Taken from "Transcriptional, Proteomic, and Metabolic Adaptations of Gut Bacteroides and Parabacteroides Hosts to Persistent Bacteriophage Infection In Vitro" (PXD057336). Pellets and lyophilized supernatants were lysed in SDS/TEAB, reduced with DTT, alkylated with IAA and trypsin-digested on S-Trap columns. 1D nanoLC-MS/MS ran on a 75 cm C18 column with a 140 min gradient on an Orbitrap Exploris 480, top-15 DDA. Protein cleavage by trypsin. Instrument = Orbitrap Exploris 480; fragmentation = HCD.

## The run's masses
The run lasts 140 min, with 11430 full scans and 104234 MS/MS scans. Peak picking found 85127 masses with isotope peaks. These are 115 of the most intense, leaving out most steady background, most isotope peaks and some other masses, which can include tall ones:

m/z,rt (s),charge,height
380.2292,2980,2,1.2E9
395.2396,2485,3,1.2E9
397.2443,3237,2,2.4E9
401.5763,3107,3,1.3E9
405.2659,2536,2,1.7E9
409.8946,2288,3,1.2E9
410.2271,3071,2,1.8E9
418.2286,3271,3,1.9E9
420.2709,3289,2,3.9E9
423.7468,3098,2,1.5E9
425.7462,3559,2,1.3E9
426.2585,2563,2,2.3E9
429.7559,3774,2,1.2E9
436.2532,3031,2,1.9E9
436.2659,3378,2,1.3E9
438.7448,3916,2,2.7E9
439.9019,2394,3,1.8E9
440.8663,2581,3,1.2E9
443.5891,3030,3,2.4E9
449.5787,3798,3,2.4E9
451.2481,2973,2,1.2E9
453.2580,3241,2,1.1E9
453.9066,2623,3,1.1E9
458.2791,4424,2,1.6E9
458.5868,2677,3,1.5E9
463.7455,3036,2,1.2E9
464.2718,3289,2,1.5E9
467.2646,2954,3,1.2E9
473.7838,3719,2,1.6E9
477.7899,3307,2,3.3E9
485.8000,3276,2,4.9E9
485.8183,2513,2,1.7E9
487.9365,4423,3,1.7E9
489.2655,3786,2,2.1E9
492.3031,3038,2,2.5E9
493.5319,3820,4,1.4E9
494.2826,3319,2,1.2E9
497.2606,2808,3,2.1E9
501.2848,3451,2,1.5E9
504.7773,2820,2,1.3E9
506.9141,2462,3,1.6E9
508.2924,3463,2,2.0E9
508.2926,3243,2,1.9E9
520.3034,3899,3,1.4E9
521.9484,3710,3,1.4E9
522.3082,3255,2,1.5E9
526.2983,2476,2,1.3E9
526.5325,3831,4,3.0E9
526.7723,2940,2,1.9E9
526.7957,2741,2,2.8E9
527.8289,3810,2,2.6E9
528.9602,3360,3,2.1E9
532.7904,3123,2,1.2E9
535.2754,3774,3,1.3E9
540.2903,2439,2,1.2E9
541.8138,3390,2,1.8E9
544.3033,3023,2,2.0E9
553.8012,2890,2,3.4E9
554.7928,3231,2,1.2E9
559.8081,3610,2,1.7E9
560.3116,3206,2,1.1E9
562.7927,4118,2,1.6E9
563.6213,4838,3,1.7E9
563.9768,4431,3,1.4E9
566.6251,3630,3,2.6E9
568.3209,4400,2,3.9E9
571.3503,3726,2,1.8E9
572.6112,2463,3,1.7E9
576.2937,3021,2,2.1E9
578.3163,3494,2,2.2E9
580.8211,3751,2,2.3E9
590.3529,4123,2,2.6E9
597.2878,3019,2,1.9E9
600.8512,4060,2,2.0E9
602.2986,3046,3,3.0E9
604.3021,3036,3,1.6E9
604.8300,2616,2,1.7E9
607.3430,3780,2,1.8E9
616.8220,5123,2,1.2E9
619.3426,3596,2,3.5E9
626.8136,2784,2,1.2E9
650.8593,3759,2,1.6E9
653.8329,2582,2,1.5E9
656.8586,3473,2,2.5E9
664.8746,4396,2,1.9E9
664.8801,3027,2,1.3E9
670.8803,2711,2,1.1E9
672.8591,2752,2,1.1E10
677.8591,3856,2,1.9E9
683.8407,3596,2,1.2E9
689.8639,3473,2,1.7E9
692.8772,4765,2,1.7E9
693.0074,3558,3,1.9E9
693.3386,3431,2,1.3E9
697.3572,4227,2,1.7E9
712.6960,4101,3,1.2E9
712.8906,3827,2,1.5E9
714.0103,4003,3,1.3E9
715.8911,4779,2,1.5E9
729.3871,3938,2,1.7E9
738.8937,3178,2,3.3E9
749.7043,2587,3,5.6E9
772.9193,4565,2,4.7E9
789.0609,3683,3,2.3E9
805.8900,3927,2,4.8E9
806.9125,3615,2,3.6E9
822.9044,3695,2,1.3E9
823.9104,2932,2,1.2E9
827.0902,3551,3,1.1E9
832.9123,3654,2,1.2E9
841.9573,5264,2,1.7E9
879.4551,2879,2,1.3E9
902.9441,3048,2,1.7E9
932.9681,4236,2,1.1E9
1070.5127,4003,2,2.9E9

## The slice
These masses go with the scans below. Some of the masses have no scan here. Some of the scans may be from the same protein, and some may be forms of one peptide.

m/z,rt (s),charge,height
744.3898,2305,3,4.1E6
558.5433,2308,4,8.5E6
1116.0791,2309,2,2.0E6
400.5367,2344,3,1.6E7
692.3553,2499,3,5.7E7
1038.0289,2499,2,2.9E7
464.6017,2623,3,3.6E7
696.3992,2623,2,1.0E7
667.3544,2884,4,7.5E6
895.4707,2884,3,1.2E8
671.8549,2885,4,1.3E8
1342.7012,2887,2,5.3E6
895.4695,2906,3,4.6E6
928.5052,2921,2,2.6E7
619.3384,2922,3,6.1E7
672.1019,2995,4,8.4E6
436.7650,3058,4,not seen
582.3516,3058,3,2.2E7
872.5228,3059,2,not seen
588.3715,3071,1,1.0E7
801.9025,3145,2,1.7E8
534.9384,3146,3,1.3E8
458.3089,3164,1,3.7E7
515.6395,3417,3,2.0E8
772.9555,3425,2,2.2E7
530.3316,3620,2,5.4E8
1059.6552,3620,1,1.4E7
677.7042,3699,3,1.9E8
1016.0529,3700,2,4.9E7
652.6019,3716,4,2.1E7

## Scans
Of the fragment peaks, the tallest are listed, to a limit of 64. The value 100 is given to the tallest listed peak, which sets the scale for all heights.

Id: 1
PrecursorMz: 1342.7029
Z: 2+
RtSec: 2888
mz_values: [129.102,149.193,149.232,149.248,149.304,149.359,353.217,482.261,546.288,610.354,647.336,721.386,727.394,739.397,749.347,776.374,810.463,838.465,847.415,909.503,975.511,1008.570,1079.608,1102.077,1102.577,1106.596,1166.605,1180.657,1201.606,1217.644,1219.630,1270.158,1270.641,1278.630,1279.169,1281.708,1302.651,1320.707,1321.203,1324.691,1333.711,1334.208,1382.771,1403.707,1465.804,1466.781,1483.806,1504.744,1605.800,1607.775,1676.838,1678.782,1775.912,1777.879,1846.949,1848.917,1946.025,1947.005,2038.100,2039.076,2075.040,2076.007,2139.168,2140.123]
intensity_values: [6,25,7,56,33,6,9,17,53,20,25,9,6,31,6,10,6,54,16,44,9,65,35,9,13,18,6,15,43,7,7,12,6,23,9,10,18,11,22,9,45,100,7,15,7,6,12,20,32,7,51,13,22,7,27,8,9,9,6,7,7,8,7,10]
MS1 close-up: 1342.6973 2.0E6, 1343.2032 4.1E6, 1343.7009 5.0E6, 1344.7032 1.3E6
Likeliest peptide: APIAEKEVAVATTTTPEKAETPNSTK - 99%
From: Transcription termination factor Rho (rho, A0AAQ0RRM6, Bacteroides intestinalis)
Peak assignments:
1334.208,prec-NH3++
1008.570,b10
838.465,b8
546.288,y5
1676.838,y16
1333.711,prec-H2O++
909.503,b9
1201.606,y11
1079.608,b11
1605.800,y15
739.397,b7
1846.949,y18
647.336,y6
1775.912,y17
1504.744,y14
610.354,b6
1302.651,y12
482.261,b5
847.415,y8
1403.707,y13
1180.657,b12
1102.577,y21++ isotope
1483.806,b15
1281.708,b13
776.374,y7
1102.077,y21++
721.386,b7-H2O
1946.025,y19
975.511,y9
353.217,b4
1465.804,b15-H2O
1382.771,b14
2075.040,y20
1466.781,b15-NH3
2038.100,b20
129.102,y1-H2O
1166.605,y22++

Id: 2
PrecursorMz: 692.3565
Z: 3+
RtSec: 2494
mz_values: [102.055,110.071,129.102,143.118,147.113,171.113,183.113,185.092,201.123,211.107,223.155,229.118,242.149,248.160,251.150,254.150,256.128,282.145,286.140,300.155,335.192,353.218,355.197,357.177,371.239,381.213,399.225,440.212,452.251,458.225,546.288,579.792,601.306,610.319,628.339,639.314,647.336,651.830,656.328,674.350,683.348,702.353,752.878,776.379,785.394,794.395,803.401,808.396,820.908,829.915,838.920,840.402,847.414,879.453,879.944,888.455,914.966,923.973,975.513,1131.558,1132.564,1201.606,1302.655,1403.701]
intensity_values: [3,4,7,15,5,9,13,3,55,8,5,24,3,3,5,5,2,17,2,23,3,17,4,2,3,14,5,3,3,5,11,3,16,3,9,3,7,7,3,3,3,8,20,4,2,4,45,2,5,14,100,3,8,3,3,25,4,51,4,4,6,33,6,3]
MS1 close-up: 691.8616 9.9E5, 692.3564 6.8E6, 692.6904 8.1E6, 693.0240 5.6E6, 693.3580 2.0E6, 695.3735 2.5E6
Relative to scan 1, the neutral mass is about 609.34 Da lighter. The peaks in common include that scan's y5, y6, y7, y8, y9, y11, y12 and y13. Moved by the same mass: scan 1's b8 to 229.118 (b2 here), b9 to 300.155 (b3 here), b10 to 399.225 (b4 here).
Likeliest peptide: EVAVATTTTPEKAETPNSTK - 99%
From: Transcription termination factor Rho (rho, A0AAQ0RRM6, Bacteroides intestinalis)
Peak assignments:
838.920,y16++
201.123,a2
923.973,y18++
803.401,y15++
1201.606,y11
888.455,y17++
229.118,b2
300.155,b3
752.878,y14++
282.145,b3-H2O
601.306,y11++
143.118,VA-CO internal
381.213,b4-H2O
829.915,y16-H2O++
546.288,y5
171.113,VA internal
847.414,y8
702.353,y13++
211.107,b2-H2O
651.830,y12++
647.336,y6
129.102,y1-H2O
1302.655,y12
458.225,EKAE internal
399.225,b4
147.113,y1
355.197,PEK internal
914.966,y18-H2O++
794.395,y15-H2O++
776.379,y7
975.513,y9
879.453,y17-H2O++
102.055,a1
248.160,y2
1403.701,y13
452.251,b5-H2O
242.149,AVA internal
335.192,y3
879.944,y17-NH3++
656.328,PEKAET internal

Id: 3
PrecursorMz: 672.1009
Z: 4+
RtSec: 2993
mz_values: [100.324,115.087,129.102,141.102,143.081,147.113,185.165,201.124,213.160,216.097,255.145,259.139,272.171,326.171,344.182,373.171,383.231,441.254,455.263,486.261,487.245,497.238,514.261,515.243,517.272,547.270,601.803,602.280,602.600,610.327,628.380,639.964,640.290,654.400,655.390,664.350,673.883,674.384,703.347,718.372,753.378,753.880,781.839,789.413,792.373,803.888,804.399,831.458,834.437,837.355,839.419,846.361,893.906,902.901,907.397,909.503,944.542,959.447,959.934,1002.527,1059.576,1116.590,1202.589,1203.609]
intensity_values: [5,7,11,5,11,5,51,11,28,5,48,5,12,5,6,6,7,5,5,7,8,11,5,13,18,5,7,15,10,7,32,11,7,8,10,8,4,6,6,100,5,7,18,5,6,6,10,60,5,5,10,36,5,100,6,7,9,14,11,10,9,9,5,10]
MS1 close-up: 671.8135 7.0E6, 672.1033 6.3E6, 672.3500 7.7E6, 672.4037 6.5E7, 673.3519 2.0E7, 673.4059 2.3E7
Relative to scan 1, this peptide measures about 0.98 Da heavier. Recurring here: that scan's b9. Shifted by that mass: scan 1's y5 to 547.270, y11 to 1202.589.
Likeliest peptide: APIAEKEVAVATTTTPEKAETPN[Deamidated]STK - 55%; or something unlisted - 45%
From: Transcription termination factor Rho (rho, A0AAQ0RRM6, Bacteroides intestinalis), if the peptide is right
Peak assignments:
129.102,y1-H2O
839.419,y16++
909.503,b9
753.880,y14++ isotope
601.803,y11++
803.888,y15++
547.270,y5
1202.589,y11
326.171,y9+++
147.113,y1
141.102,a2
455.263,b9++
753.378,y14++

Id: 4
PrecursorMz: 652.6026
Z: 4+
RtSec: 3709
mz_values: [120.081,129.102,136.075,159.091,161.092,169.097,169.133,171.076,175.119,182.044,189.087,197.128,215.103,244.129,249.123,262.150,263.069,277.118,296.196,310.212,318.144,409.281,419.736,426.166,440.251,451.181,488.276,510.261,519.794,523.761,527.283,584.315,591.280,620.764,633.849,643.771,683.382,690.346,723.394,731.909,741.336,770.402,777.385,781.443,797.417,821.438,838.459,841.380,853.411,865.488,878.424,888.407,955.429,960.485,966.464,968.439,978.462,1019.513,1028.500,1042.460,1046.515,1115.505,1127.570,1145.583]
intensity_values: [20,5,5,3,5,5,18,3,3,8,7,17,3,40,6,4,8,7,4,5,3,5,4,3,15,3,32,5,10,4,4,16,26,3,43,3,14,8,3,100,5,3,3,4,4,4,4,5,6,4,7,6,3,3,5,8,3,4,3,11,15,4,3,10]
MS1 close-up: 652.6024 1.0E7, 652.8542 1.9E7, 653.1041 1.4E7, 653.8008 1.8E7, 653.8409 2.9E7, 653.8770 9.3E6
Likeliest peptide: FEATKAETPAVPVVESIPANQRPR - 90%
From: Transcription termination factor Rho (rho, A0AAQ0RRM6, Bacteroides intestinalis)
Peak assignments:
731.909,y13++
633.849,y11++
488.276,y13+++
120.081,imm F
169.133,VP-CO internal
197.128,VP internal
584.315,y10++
1046.515,b10
683.382,y12++
1145.583,b11
519.794,y9++
277.118,b2
878.424,b8
249.123,a2
169.097,PA internal
523.761,b10++
838.459,y7
781.443,y14++
419.736,y7++
296.196,VPV internal
821.438,y7-NH3
865.488,y16++
1127.570,b11-H2O
1028.500,b10-H2O
175.119,y1
777.385,b7
723.394,y13-NH3++
Likely also present: TSFDYVPEM[Oxidation]AK (2+, m/z 652.29): b2 189.087, b4 451.181, y5 591.280, y6 690.346, y7 853.411, y8 968.439, y9 1115.505

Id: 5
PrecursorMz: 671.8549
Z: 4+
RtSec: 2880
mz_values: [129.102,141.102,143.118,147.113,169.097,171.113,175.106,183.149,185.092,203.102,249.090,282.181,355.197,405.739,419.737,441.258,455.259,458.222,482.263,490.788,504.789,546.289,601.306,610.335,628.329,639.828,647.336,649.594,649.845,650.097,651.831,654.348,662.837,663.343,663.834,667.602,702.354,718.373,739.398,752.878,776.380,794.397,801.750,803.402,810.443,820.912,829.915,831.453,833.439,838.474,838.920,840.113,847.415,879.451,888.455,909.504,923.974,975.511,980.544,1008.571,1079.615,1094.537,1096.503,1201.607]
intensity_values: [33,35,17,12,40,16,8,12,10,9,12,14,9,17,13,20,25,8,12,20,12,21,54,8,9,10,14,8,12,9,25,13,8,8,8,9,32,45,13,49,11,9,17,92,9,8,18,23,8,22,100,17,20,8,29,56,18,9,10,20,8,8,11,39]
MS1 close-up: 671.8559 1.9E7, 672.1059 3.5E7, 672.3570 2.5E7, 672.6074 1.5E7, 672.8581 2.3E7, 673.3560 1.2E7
The same neutral mass as scan 1, at another charge and at about the same time. Recurring here: scan 1's b10, b11, y5, y6, y7, y8, y9 and y11.
Likeliest peptide: APIAEKEVAVATTTTPEKAETPNSTK - 99%
From: Transcription termination factor Rho (rho, A0AAQ0RRM6, Bacteroides intestinalis)
Peak assignments:
838.920,y16++
803.402,y15++
909.504,b9
601.306,y11++
752.878,y14++
169.097,b2
1201.607,y11
141.102,a2
129.102,y1-H2O
702.354,y13++
888.455,y17++
455.259,b9++
651.831,y12++
838.474,b8
546.289,y5
847.415,y8
1008.571,b10
829.915,y16-H2O++
923.974,y18++
801.750,y23+++
143.118,VA-CO internal
171.113,VA internal
282.181,b3
647.336,y6
419.737,b8++
739.398,b7
482.263,b5
504.789,b10++
147.113,y1
776.380,y7
185.092,TT-H2O internal
355.197,PEK internal
667.602,prec-NH3++++
794.397,y15-H2O++
203.102,TT internal
975.511,y9
1079.615,b11
458.222,AEKE internal
879.451,y17-H2O++
175.106,TT-CO internal

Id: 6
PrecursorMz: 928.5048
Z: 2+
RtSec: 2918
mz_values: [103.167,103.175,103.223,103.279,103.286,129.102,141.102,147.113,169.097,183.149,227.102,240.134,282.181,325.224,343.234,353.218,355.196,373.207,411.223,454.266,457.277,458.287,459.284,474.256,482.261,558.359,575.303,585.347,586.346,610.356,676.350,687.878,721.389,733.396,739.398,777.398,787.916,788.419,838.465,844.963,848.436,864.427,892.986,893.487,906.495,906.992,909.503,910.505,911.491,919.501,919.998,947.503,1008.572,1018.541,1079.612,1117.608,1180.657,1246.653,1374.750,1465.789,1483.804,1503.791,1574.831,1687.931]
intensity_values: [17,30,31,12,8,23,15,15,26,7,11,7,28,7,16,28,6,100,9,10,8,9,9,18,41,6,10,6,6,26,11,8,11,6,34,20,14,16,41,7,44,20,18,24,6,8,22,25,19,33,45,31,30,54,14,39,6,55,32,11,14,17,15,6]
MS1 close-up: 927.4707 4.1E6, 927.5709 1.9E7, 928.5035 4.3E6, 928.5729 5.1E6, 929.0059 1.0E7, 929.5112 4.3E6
Against scan 5, this peptide measures about 828.40 Da lighter. Recurring here: scan 5's b3, b5, b7, b8, b9, b10, b11 and y1. Shifted by that mass: scan 5's y11 to 373.207 (y3 here).
Likeliest peptide: APIAEKEVAVATTTTPEK - 99%
From: Transcription termination factor Rho (rho, A0AAQ0RRM6, Bacteroides intestinalis)
Peak assignments:
373.207,y3
1246.653,y12
1018.541,y10
919.998,prec-NH3++
848.436,y8
482.261,b5
838.465,b8
1117.608,y11
739.398,b7
919.501,prec-H2O++
1374.750,y13
947.503,y9
1008.572,b10
353.218,b4
282.181,b3
169.097,b2
610.356,b6
910.505,b9 isotope
893.487,y17++ isotope
129.102,y1-H2O
909.503,b9
777.398,y7
474.256,y4
892.986,y17++
1503.791,y14
788.419,y15++ isotope
141.102,a2
1574.831,y15
147.113,y1
1079.612,b11
787.916,y15++
1483.804,b15
721.389,b7-H2O
676.350,y6
227.102,PE internal
1465.789,b15-H2O
575.303,y5
454.266,a5
411.223,PIAE internal
687.878,y13++
325.224,a4
1180.657,b12
733.396,b15-H2O++
355.196,y3-H2O

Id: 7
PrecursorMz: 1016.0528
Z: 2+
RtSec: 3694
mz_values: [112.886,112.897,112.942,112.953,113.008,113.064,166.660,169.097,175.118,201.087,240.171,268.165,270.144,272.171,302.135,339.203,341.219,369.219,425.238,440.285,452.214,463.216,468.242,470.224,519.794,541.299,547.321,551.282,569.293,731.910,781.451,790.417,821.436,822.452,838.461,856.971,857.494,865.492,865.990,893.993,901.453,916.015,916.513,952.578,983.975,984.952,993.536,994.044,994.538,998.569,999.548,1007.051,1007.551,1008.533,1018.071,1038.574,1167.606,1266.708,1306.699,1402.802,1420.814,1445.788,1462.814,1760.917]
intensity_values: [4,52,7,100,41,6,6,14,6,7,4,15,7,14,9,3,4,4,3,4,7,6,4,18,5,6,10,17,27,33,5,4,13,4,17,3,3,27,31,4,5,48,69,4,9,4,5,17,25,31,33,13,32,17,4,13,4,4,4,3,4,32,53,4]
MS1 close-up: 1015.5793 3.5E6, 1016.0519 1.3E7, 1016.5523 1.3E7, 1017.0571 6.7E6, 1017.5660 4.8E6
Relative to scan 4, this peptide measures about 576.29 Da lighter. The peaks in common include scan 4's y1, y7, y9++, y13++, y14++ and y16++. Moved by the same mass: scan 4's b8 to 302.135 (b3 here), b10 to 470.224 (b5 here), b11 to 569.293 (b6 here).
Likeliest peptide: AETPAVPVVESIPANQRPR - 99%
From: Transcription termination factor Rho (rho, A0AAQ0RRM6, Bacteroides intestinalis)
Peak assignments:
916.513,y17++ isotope
1462.814,y13
916.015,y17++
731.910,y13++
1445.788,y13-NH3
1007.551,prec-NH3++
865.990,y16++ isotope
865.492,y16++
569.293,b6
470.224,b5
838.461,y7
551.282,b6-H2O
268.165,PAV internal
169.097,PA internal
272.171,y2
1007.051,prec-H2O++
1038.574,y9
821.436,y7-NH3
302.135,b3
270.144,TPA internal
201.087,b2
452.214,b5-H2O
541.299,a6
175.118,y1
781.451,y14++
993.536,b10
519.794,y9++
1167.606,y10
1266.708,y11
425.238,PVVE internal
856.971,y16-NH3++

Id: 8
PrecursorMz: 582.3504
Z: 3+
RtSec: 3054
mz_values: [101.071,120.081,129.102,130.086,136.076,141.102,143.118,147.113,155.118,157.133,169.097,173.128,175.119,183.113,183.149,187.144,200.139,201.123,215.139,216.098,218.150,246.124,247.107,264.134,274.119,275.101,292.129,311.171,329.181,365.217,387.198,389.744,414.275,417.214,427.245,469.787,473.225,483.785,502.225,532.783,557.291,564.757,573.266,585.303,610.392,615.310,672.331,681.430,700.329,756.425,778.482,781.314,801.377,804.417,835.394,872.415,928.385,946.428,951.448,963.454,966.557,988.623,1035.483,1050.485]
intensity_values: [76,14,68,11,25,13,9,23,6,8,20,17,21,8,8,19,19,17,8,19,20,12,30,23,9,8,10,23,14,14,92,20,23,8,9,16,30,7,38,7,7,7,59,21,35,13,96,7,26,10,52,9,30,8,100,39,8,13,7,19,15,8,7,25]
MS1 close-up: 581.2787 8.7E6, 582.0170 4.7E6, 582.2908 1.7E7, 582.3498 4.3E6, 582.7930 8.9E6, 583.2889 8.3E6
Likeliest peptide: AKVEEKAPIPAPVPVAK as its M+1 isotope - 95%
From: Transcription termination factor Rho (rho, A0AAQ0RRM6, Bacteroides intestinalis)
Peak assignments:
129.102,y1-H2O
778.482,y8
610.392,y6
147.113,y1
311.171,EKA-H2O internal
414.275,y4
389.744,y8++
218.150,y2
200.139,b2
201.123,y2-NH3
966.557,b9
329.181,EKA internal
365.217,PAPV internal
141.102,b3-H2O++
130.086,y1-NH3
756.425,b7
427.245,b8++
988.623,y10
183.113,b2-NH3
681.430,y7
557.291,b5
483.785,b9++

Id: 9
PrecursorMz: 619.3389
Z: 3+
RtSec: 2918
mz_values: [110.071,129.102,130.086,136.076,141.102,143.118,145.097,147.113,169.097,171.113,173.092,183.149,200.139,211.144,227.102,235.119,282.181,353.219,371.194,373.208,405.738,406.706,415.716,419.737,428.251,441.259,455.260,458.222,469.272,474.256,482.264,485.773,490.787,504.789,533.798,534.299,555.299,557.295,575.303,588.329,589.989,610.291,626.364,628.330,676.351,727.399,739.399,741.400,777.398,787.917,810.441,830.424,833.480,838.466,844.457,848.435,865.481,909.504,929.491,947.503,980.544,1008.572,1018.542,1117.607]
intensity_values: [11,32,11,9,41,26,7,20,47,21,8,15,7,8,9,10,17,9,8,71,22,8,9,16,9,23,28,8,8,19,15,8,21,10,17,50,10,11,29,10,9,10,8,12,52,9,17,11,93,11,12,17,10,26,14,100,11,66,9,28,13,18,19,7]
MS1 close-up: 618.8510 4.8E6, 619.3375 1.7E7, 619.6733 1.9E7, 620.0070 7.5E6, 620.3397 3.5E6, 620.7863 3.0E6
Same neutral mass as scan 6, at another charge and at about the same time. Shared peaks include scan 6's y5, y6, y7, y8, y9, y10, y11 and y15++.
Likeliest peptide: APIAEKEVAVATTTTPEK - 99%
From: Transcription termination factor Rho (rho, A0AAQ0RRM6, Bacteroides intestinalis)
Peak assignments:
848.435,y8
777.398,y7
373.208,y3
909.504,b9
676.351,y6
169.097,b2
141.102,a2
129.102,y1-H2O
575.303,y5
947.503,y9
455.260,b9++
143.118,VA-CO internal
838.466,b8
171.113,VA internal
147.113,y1
1018.542,y10
474.256,y4
1008.572,b10
830.424,y8-H2O
739.399,b7
282.181,b3
419.737,b8++
482.264,b5
183.149,PI-CO internal
844.457,y16++
557.295,y5-H2O
787.917,y15++
130.086,y1-NH3
504.789,b10++
353.219,b4
929.491,y9-H2O
415.716,y8-H2O++
428.251,KEVA internal
227.102,PE internal
173.092,AT internal
211.144,PI internal
458.222,AEKE internal
145.097,AT-CO internal
1117.607,y11

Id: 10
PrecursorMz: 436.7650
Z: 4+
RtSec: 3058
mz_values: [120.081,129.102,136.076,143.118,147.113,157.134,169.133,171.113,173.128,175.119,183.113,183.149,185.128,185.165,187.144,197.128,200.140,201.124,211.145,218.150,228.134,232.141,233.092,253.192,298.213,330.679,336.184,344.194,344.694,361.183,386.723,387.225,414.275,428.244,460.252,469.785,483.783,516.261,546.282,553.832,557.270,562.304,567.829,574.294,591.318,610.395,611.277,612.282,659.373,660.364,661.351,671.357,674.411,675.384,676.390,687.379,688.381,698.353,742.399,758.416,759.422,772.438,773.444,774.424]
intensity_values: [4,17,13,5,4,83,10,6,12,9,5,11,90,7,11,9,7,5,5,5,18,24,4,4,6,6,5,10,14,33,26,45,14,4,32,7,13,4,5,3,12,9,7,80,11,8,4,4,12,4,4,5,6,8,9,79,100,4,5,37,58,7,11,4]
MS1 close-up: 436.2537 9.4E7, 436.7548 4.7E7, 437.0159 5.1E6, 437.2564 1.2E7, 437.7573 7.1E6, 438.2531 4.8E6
Likeliest peptide: AKVEEKAPIPAPVPVAK - 90%
From: Transcription termination factor Rho (rho, A0AAQ0RRM6, Bacteroides intestinalis)
Peak assignments:
129.102,y1-H2O
414.275,y4
483.783,b9++
610.395,y6
200.140,b2
567.829,b11++
201.124,y2-NH3
218.150,y2
183.113,b2-NH3
428.244,b4
147.113,y1
Likely also present: LALNVEGR (2+, m/z 436.25): y1 175.119, b2 185.128, y2 232.141, b3 298.213, y3 361.183, y4 460.252, y5 574.294, y6 687.379, y7 758.416

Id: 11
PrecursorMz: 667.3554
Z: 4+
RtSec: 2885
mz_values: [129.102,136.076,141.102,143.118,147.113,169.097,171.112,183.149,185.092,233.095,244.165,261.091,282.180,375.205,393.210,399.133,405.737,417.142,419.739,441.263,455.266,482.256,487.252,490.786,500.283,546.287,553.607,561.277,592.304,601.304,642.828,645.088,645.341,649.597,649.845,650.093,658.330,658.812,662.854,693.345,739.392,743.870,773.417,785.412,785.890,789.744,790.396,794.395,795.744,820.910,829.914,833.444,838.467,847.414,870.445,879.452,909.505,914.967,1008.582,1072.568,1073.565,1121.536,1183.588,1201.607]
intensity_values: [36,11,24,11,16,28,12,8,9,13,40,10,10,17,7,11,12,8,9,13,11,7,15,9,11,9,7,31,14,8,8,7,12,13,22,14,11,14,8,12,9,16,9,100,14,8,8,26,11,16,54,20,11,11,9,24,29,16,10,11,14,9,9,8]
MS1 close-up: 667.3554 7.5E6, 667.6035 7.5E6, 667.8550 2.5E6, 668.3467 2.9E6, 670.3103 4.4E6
Against scan 5, this peptide measures about 18.00 Da lighter. Recurring here: that scan's b8++, b9, b10, y1, y5, y8, y11 and y11++. Moved by the same mass, divided by the ion's charge: that scan's y12++ to 642.828, y13++ to 693.345, y14++ to 743.870, y15++ to 794.395, y16++ to 829.914.
Likeliest peptide: APIAEKEVAVATTTT[Dehydrated]PEKAETPNSTK - 65%; or APIAEKEVAVATTTTPE[Dehydrated]KAETPNSTK - 15%; or APIAEKEVAVATTT[Dehydrated]TPEKAETPNSTK - 10%; or something unlisted - 10%
Same sequence; the site is what is uncertain.
From: Transcription termination factor Rho (rho, A0AAQ0RRM6, Bacteroides intestinalis)
Peak assignments (top candidate):
829.914,y16++
129.102,y1-H2O
909.505,b9
169.097,b2
794.395,y15++
141.102,a2
879.452,y17++
649.845,y25++++ isotope
833.444,y24+++
914.967,y18++
743.870,y14++
147.113,y1
820.910,y16-H2O++
650.093,y25++++ 2nd isotope
785.890,y15-NH3++
592.304,y11-H2O++
649.597,y25++++
693.345,y13++
171.112,VA internal
795.744,y23+++
847.414,y8
143.118,VA-CO internal
838.467,b8
282.180,b3
1008.582,b10
546.287,y5
870.445,y17-H2O++
1183.588,y11-H2O
419.739,b8++
773.417,b16-NH3++
739.392,b7
185.092,TT[Dehydrated] internal
662.854,prec-H2O++++
601.304,y11++
1201.607,y11
642.828,y12++
482.256,b5
553.607,y16+++

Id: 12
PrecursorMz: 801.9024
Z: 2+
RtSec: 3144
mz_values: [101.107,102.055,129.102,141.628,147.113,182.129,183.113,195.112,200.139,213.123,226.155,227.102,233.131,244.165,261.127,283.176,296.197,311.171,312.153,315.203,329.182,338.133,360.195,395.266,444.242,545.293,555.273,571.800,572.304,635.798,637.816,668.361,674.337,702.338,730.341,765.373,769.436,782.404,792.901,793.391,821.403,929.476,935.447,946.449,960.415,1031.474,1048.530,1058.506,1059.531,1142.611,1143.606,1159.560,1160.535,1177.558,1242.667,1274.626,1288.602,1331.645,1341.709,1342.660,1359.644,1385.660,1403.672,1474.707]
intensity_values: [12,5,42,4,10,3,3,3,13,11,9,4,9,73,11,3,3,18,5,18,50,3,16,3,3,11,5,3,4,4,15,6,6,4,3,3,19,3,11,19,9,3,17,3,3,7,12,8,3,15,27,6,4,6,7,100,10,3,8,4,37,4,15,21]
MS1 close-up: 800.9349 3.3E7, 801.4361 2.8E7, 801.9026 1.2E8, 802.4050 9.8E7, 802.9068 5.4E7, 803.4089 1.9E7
Likeliest peptide: KAEPELNFETEAPK - 99%
From: Transcription termination factor Rho (rho, A0AAQ0RRM6, Bacteroides intestinalis)
Peak assignments:
1274.626,y11
244.165,y2
329.182,b3
129.102,y1-H2O
1359.644,b12
1474.707,y13
793.391,prec-NH3++
311.171,b3-H2O
315.203,y3
935.447,y8
637.816,y11++
1403.672,y12
200.139,b2
1048.530,y9
101.107,a1
792.901,prec-H2O++
545.293,y5
1288.602,b11
147.113,y1
226.155,y2-H2O
821.403,y7
1058.506,b9
668.361,b6
1159.560,b10
674.337,y6
312.153,b3-NH3
555.273,b5
102.055,imm E
702.338,y12++
1385.660,y12-H2O
635.798,b11-H2O++
227.102,EP internal
929.476,b8
183.113,b2-NH3
765.373,b7-NH3
182.129,b2-H2O
444.242,y4
782.404,b7
1331.645,a12
730.341,PELNFE internal

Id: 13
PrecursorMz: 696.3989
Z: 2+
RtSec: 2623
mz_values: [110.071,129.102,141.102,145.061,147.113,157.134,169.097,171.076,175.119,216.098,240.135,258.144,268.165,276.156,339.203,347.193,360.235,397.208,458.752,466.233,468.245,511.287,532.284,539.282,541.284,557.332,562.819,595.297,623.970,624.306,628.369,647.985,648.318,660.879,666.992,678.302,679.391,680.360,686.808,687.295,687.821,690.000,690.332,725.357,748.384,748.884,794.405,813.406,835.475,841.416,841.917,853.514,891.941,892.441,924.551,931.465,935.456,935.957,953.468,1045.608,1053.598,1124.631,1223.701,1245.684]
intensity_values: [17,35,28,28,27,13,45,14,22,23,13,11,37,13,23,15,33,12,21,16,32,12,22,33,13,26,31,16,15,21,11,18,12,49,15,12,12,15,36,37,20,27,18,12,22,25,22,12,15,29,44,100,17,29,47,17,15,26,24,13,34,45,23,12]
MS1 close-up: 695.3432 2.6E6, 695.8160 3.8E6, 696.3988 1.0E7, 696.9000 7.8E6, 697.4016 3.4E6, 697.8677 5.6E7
Likeliest peptide: APVAEAPKAPIAEK - 99%
From: Transcription termination factor Rho (rho, A0AAQ0RRM6, Bacteroides intestinalis)
Peak assignments:
853.514,y8
660.879,y13++
924.551,y9
1124.631,y11
169.097,b2
268.165,b3
129.102,y1-H2O
1053.598,y10
539.282,b6
468.245,b5
562.819,y11++
141.102,a2
147.113,y1
557.332,y5
339.203,b4
1223.701,y12
347.193,y3
835.475,b9
1045.608,b11
276.156,y2
397.208,PVAE internal
511.287,a6
1245.684,b13
628.369,y6
258.144,y2-H2O

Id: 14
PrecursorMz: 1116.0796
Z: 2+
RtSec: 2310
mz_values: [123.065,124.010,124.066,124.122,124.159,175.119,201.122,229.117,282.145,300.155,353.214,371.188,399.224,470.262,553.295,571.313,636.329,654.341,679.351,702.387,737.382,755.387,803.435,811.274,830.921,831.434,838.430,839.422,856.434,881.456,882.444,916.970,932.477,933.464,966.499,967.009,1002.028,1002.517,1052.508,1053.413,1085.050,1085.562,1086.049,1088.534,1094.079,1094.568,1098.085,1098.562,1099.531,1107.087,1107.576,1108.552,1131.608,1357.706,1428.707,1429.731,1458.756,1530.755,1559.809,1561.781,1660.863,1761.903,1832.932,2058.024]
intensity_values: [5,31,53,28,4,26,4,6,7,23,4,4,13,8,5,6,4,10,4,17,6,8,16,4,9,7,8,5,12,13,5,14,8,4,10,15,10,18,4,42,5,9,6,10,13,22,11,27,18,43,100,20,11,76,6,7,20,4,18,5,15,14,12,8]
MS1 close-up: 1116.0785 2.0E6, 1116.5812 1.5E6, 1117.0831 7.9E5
Relative to scan 2, this peptide measures about 156.10 Da heavier. Shared peaks include scan 2's b2, b3 and b4. Shifted by that mass: that scan's y5 to 702.387 (y6 here), y6 to 803.435 (y7 here), y7 to 932.477 (y8 here), y9 to 1131.608 (y10 here), y11 to 1357.706 (y12 here).
Likeliest peptide: EVAVATTTTPEKAETPNSTKR - 99%
From: Transcription termination factor Rho (rho, A0AAQ0RRM6, Bacteroides intestinalis)
Peak assignments:
1107.576,prec-NH3++
1357.706,y12
1107.087,prec-H2O++
175.119,y1
300.155,b3
1458.756,y13
1559.809,y14
702.387,y6
803.435,y7
967.009,y18++ isotope
1660.863,y15
916.970,y17++
1761.903,y16
399.224,b4
881.456,y16++
856.434,b9-H2O
1832.932,y17
1131.608,y10
654.341,b7-H2O
1002.028,y19++
966.499,y18++
830.921,y15++
932.477,y8
470.262,b5
755.387,b8-H2O
282.145,b3-H2O
229.117,b2
571.313,b6
1428.707,b14
553.295,b6-H2O
201.122,a2
679.351,y12++

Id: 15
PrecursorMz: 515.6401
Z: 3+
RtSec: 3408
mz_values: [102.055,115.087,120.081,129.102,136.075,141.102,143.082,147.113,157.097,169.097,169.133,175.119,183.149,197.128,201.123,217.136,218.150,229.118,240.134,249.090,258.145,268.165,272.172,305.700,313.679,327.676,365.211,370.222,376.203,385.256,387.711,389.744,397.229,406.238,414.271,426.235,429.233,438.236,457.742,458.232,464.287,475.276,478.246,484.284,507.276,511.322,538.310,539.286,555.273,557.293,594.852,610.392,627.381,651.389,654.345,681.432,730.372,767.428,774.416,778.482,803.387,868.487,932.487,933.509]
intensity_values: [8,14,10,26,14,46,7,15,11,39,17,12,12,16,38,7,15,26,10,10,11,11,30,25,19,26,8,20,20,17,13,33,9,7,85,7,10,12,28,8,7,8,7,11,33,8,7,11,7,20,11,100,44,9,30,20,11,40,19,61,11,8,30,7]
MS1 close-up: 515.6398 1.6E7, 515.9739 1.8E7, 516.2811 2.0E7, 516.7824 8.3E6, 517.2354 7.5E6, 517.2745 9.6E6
Compared with scan 10, this peptide measures about 199.13 Da lighter. The peaks in common include scan 10's y1, y2, y4 and y6. Moved by the same mass: scan 10's b4 to 229.118 (b2 here).
Likeliest peptide: VEEKAPIPAPVPVAK - 99%
From: Transcription termination factor Rho (rho, A0AAQ0RRM6, Bacteroides intestinalis)
Peak assignments:
610.392,y6
414.271,y4
778.482,y8
141.102,AP-CO internal
767.428,b7
169.097,AP internal
201.123,a2
389.744,y8++
654.345,b6
229.118,b2
327.676,b6++
129.102,y1-H2O
305.700,y6++
557.293,b5
681.432,y7
169.133,PV-CO internal
197.128,PV internal
218.150,y2
147.113,y1
268.165,APV internal
539.286,b5-H2O
102.055,imm E
426.235,EKAP internal
464.287,PVPVA internal
Likely also present: VGTM[Oxidation]IEIPR (2+, m/z 516.28): b2 157.097, y1 175.119, b3 258.145, y2 272.172, y3 385.256, y5 627.381, y6 774.416, y8 932.487

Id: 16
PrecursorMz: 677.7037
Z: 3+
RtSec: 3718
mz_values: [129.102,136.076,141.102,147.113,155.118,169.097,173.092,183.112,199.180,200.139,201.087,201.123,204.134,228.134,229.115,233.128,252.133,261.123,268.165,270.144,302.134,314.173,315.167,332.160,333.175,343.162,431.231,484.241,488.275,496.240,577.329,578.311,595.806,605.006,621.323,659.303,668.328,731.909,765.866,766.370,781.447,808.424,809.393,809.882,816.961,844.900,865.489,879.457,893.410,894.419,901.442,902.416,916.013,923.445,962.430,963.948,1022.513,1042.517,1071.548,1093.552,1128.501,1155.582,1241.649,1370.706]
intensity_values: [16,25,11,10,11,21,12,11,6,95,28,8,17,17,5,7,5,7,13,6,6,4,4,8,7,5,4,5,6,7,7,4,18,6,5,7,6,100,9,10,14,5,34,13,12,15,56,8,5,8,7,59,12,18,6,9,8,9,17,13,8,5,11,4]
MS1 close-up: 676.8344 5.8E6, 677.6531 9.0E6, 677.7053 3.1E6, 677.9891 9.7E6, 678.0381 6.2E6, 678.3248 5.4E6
Same neutral mass as scan 7, at another charge and at about the same time. Shared peaks include that scan's b2, b3, y13++, y14++, y16++ and y17++.
Likeliest peptide: AETPAVPVVESIPANQRPR - 90%
From: Transcription termination factor Rho (rho, A0AAQ0RRM6, Bacteroides intestinalis)
Peak assignments:
731.909,y13++
865.489,y16++
201.087,b2
781.447,y14++
268.165,PAV internal
173.092,a2
816.961,y15++
916.013,y17++
577.329,y16+++
302.134,b3
270.144,TPA internal
252.133,TPA-H2O internal
Likely also present: NIDASC[Carbamidomethyl]EGLGLNKYYEGK (3+, m/z 677.66): y1 147.113, y2 204.134, b2 228.134, y3 333.175, b3 343.162, y4 496.240, y5 659.303, y7 901.442, y9 1071.548, y11 1241.649

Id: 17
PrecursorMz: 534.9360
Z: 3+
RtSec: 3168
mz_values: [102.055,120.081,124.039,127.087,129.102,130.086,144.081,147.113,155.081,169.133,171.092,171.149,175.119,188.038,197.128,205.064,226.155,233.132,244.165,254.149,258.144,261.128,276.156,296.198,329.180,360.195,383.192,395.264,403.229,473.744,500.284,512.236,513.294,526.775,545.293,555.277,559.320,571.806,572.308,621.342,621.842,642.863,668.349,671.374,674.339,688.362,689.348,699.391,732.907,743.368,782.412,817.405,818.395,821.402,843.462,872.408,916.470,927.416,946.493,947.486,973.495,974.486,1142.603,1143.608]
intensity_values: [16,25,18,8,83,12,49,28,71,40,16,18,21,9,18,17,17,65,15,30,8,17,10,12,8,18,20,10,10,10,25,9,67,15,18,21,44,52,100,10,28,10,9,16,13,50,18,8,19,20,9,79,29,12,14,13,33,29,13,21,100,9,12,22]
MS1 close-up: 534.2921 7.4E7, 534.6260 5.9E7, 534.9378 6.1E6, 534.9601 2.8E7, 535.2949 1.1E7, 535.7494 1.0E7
Same neutral mass as scan 12, at another charge and at about the same time. Shared peaks include that scan's b3, b5, b7, y1, y2, y5, y6 and y7.
Likeliest peptide: KAEPELNFETEAPK - 90%
From: Transcription termination factor Rho (rho, A0AAQ0RRM6, Bacteroides intestinalis)
Peak assignments:
129.102,y1-H2O
147.113,y1
120.081,imm F
555.277,b5
383.192,b7-NH3++
545.293,y5
226.155,y2-H2O
102.055,imm E
244.165,y2
674.339,y6
821.402,y7
130.086,y1-NH3
782.412,b7
329.180,b3

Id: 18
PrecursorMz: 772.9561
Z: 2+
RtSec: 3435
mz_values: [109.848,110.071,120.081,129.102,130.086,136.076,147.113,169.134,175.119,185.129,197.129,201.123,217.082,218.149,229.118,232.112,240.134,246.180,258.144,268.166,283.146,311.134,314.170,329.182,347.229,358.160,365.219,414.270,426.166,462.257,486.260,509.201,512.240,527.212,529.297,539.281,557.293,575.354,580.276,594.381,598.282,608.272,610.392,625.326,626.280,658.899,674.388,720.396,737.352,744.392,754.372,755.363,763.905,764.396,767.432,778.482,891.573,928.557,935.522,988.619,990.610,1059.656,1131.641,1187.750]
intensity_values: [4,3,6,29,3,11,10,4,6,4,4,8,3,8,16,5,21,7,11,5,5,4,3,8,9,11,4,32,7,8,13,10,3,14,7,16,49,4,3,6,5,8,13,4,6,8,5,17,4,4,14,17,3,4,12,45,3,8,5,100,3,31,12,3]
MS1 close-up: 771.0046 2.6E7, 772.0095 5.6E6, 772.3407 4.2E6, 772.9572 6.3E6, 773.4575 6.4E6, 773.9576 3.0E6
The same neutral mass as scan 15, at another charge and at about the same time. Shared peaks include scan 15's b2, b5, b7, y1, y2, y4, y6 and y8.
Likeliest peptide: VEEKAPIPAPVPVAK - 99%
From: Transcription termination factor Rho (rho, A0AAQ0RRM6, Bacteroides intestinalis)
Peak assignments:
988.619,y10
557.293,b5
778.482,y8
414.270,y4
1059.656,y11
129.102,y1-H2O
240.134,EK-H2O internal
539.281,b5-H2O
229.118,b2
486.260,b4
610.392,y6
767.432,b7
1131.641,b11
258.144,EK internal
358.160,b3
147.113,y1
201.123,a2
658.899,y13++
218.149,y2
329.182,EKA internal
529.297,a5
594.381,y12++
935.522,b9
268.166,APV internal
365.219,PAPV internal
575.354,PIPAPV internal
169.134,PV-CO internal
197.129,PV internal
130.086,y1-NH3
1187.750,y12
891.573,y9

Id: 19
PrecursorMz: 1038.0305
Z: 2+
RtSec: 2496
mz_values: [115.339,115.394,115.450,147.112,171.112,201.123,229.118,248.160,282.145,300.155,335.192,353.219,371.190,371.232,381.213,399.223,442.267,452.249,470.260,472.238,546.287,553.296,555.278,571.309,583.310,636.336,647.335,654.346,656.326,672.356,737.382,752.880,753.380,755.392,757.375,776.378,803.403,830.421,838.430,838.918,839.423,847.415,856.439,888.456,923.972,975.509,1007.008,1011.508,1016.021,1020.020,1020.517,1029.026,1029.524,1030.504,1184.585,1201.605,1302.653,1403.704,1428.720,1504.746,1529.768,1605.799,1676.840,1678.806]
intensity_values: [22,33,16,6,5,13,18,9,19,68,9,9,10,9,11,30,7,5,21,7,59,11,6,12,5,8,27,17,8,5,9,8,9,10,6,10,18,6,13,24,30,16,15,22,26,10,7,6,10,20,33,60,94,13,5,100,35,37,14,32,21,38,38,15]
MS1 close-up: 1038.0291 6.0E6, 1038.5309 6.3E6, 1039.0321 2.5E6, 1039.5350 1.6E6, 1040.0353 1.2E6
Same neutral mass as scan 2, in a different charge state and at about the same time. Shared peaks include that scan's y11, y12, y13, y14++, y15++, y16++, y17++ and y18++.
Likeliest peptide: EVAVATTTTPEKAETPNSTK - 99%
From: Transcription termination factor Rho (rho, A0AAQ0RRM6, Bacteroides intestinalis)
Peak assignments:
1201.605,y11
1029.524,prec-NH3++
300.155,b3
1029.026,prec-H2O++
546.287,y5
1676.840,y16
1605.799,y15
1403.704,y13
1302.653,y12
1504.746,y14
399.223,b4
839.423,y16++ isotope
647.335,y6
923.972,y18++
838.918,y16++
888.456,y17++
1529.768,b15
470.260,b5
282.145,b3-H2O
229.118,b2
803.403,y15++
654.346,b7-H2O
847.415,y8
856.439,b9-H2O
1428.720,b14
201.123,a2
571.309,b6
553.296,b6-H2O
381.213,b4-H2O
755.392,b8-H2O
975.509,y9
776.378,y7
335.192,y3
248.160,y2
753.380,y14++ isotope
656.326,PEKAET internal
752.880,y14++
442.267,a5
147.112,y1
555.278,PEKAE internal
452.249,b5-H2O
672.356,b7
1184.585,y11-NH3
171.112,VA internal

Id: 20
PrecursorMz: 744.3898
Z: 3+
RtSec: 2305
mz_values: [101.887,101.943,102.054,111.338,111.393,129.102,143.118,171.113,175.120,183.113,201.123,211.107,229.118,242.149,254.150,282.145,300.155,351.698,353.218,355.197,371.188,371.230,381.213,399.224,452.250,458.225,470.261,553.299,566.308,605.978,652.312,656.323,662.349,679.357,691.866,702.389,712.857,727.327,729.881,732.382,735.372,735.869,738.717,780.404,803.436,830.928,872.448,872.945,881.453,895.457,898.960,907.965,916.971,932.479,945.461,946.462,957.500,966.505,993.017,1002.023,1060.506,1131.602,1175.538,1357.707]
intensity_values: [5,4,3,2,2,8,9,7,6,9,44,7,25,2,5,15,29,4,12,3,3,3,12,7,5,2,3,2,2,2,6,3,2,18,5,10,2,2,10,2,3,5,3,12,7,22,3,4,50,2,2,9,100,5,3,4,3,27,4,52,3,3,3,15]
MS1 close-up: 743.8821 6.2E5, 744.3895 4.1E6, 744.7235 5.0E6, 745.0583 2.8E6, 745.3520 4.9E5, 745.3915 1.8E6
Same neutral mass as scan 14, at another charge and at about the same time. Recurring here: that scan's y10, y12, y12++, y15++, y16++, y17++, y18++ and y19++.
Likeliest peptide: EVAVATTTTPEKAETPNSTKR - 99%
From: Transcription termination factor Rho (rho, A0AAQ0RRM6, Bacteroides intestinalis)
Peak assignments:
916.971,y17++
1002.023,y19++
881.453,y16++
201.123,a2
300.155,b3
966.505,y18++
229.118,b2
830.928,y15++
679.357,y12++
1357.707,y12
282.145,b3-H2O
780.404,y14++
381.213,b4-H2O
702.389,y6
729.881,y13++
907.965,y17-H2O++
143.118,VA-CO internal
399.224,b4
211.107,b2-H2O
803.436,y7
171.113,VA internal
175.120,y1
932.479,y8
452.250,b5-H2O
351.698,y6++
993.017,y19-H2O++
872.945,y16-NH3++
355.197,PEK internal
371.230,a4
957.500,y18-H2O++
872.448,y16-H2O++
470.261,b5
1131.602,y10
738.717,prec-NH3+++
102.054,a1
656.323,PEKAET internal
566.308,y10++
242.149,AVA internal
458.225,EKAE internal
553.299,b6-H2O

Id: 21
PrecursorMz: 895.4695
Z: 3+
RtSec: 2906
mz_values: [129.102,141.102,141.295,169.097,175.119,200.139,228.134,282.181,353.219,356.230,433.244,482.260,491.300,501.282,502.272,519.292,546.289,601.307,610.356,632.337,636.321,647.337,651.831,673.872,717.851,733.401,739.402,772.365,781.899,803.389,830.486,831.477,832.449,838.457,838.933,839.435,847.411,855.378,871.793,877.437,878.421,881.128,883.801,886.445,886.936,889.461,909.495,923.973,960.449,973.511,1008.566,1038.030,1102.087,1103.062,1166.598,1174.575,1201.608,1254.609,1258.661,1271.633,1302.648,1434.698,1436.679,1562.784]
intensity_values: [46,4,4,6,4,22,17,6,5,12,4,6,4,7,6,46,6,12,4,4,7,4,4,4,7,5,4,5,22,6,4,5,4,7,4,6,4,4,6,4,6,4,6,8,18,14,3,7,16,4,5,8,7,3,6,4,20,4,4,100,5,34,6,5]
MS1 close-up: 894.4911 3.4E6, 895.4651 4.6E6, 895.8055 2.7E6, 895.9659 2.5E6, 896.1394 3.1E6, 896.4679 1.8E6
Same neutral mass as scan 5, at another charge and at about the same time. Recurring here: scan 5's b10, y5, y6, y8, y11, y11++, y12++ and y18++.
Likeliest peptide: APIAEKEVAVATTTTPEKAETPNSTK - 99%
From: Transcription termination factor Rho (rho, A0AAQ0RRM6, Bacteroides intestinalis)
Peak assignments:
129.102,y1-H2O
1201.608,y11
889.461,prec-H2O+++
601.307,y11++
1038.030,y20++
1102.087,y21++
923.973,y18++
838.457,b8
546.289,y5
1166.598,y22++
871.793,y25+++
169.097,b2
282.181,b3
482.260,b5
1302.648,y12
353.219,b4
1008.566,b10
733.401,b15-H2O++
141.102,a2
847.411,y8
647.337,y6
973.511,y19++
610.356,b6
739.402,b7
1258.661,y24++
651.831,y12++
909.495,b9
Likely also present: NIKYPTIAQENGTQGR (2+, m/z 895.46): y1 175.119, b2 228.134, b3 356.230, b4 519.292, y9 960.449, y11 1174.575, y12 1271.633, y13 1434.698, y14 1562.784

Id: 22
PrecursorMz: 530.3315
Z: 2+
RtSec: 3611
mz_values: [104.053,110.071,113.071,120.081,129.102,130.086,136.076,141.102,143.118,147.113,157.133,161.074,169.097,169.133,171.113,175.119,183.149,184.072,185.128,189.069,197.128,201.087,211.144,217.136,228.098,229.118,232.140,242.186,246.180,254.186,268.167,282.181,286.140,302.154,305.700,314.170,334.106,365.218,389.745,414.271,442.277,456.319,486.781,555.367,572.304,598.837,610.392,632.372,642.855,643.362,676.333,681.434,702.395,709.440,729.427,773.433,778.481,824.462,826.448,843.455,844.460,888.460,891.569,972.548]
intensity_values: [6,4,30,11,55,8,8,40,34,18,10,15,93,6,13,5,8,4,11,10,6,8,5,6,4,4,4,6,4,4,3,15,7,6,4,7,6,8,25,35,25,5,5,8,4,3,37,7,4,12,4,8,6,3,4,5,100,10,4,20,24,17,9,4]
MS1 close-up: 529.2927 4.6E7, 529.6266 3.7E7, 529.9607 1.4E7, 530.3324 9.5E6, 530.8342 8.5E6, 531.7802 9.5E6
Compared with scan 18, the neutral mass is about 485.25 Da lighter. Shared peaks include that scan's y1, y4, y6, y8 and y9. Shifted by that mass: scan 18's b7 to 282.181 (b3 here).
Likeliest peptide: APIPAPVPVAK - 99%
From: Transcription termination factor Rho (rho, A0AAQ0RRM6, Bacteroides intestinalis)
Peak assignments:
778.481,y8
169.097,b2
129.102,y1-H2O
141.102,a2
610.392,y6
414.271,y4
389.745,y8++
147.113,y1
282.181,b3
891.569,y9
183.149,PI-CO internal
681.434,y7
365.218,PAPV internal
130.086,y1-NH3
197.128,PV internal
169.133,PV-CO internal
211.144,PI internal
305.700,y6++
254.186,a3
268.167,APV internal
Likely also present: AVDAM[Oxidation]IPIGR (2+, m/z 529.79): b2 171.113, y1 175.119, y2 232.140, b3 286.140, y4 442.277, y6 702.395, y7 773.433, y8 888.460

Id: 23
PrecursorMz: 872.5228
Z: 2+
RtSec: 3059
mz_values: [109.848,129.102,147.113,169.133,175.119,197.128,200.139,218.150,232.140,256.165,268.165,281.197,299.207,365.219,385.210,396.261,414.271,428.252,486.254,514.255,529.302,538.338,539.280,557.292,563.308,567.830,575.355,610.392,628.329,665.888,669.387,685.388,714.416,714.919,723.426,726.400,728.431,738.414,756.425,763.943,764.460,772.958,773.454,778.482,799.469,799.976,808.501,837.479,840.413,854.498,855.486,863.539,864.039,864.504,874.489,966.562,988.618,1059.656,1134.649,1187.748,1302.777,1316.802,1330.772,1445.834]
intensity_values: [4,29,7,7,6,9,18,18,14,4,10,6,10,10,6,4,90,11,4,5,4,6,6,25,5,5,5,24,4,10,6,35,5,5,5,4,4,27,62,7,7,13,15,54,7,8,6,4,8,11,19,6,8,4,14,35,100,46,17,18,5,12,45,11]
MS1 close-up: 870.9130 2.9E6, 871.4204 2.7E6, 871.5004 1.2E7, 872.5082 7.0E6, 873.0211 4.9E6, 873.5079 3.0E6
Same neutral mass as scan 10, in a different charge state and at about the same time. Shared peaks include that scan's b2, b4, b11++, y1, y2, y4 and y6.
Likeliest peptide: AKVEEKAPIPAPVPVAK - 99%
From: Transcription termination factor Rho (rho, A0AAQ0RRM6, Bacteroides intestinalis)
Peak assignments:
988.618,y10
414.271,y4
756.425,b7
778.482,y8
1059.656,y11
1330.772,b13
685.388,b6
966.562,b9
129.102,y1-H2O
738.414,b7-H2O
557.292,b5
610.392,y6
218.150,y2
200.139,b2
1187.748,y12
1134.649,b11
773.454,y15++ isotope
772.958,y15++
1316.802,y13
428.252,b4
1445.834,y14
299.207,b3
665.888,b13++
268.165,APV internal
365.219,PAPV internal
197.128,PV internal
799.976,b16++ isotope
799.469,b16++
147.113,y1
169.133,PV-CO internal
281.197,b3-H2O
539.280,b5-H2O
1302.777,a13
714.919,b14++ isotope
567.830,b11++
714.416,b14++
723.426,y14++
575.355,PIPAPV internal
396.261,y4-H2O
529.302,a5
728.431,a7
486.254,KVEE internal

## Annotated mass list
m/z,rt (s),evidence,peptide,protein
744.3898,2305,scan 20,EVAVATTTTPEKAETPNSTKR,rho
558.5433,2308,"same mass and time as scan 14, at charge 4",EVAVATTTTPEKAETPNSTKR,rho
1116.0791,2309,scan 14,EVAVATTTTPEKAETPNSTKR,rho
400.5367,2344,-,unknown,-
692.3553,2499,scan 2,EVAVATTTTPEKAETPNSTK,rho
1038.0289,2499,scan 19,EVAVATTTTPEKAETPNSTK,rho
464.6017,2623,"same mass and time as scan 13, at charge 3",APVAEAPKAPIAEK,rho
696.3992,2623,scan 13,APVAEAPKAPIAEK,rho
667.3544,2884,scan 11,APIAEKEVAVATTTT[Dehydrated]PEKAETPNSTK (site uncertain),rho
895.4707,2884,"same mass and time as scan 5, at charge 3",APIAEKEVAVATTTTPEKAETPNSTK,rho
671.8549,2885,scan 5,APIAEKEVAVATTTTPEKAETPNSTK,rho
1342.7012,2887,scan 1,APIAEKEVAVATTTTPEKAETPNSTK,rho
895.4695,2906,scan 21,APIAEKEVAVATTTTPEKAETPNSTK,rho
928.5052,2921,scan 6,APIAEKEVAVATTTTPEK,rho
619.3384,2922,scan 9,APIAEKEVAVATTTTPEK,rho
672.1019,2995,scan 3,APIAEKEVAVATTTTPEKAETPN[Deamidated]STK (uncertain),"rho, if the peptide is right"
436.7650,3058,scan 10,AKVEEKAPIPAPVPVAK,rho
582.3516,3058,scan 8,AKVEEKAPIPAPVPVAK as its M+1 isotope,rho
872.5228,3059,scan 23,AKVEEKAPIPAPVPVAK,rho
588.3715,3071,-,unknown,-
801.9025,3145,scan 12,KAEPELNFETEAPK,rho
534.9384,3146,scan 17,KAEPELNFETEAPK,rho
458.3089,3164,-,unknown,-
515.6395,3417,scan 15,VEEKAPIPAPVPVAK,rho
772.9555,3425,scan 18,VEEKAPIPAPVPVAK,rho
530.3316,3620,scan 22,APIPAPVPVAK,rho
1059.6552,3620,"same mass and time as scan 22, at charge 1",APIPAPVPVAK,rho
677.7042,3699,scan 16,AETPAVPVVESIPANQRPR,rho
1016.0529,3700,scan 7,AETPAVPVVESIPANQRPR,rho
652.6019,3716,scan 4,FEATKAETPAVPVVESIPANQRPR,rho

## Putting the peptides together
- Scans 1, 2, 4, 5, 6, 7, 8, 9, 10, 11, 12, 13, 14, 15, 16, 17, 18, 19, 20, 21, 22 and 23: 11 peptides of Transcription termination factor Rho (rho, A0AAQ0RRM6, Bacteroides intestinalis). These scans cover residues 114-148, 156-172, 178-191 and 232-255 of its 687 residues. Scan 3 may belong here too.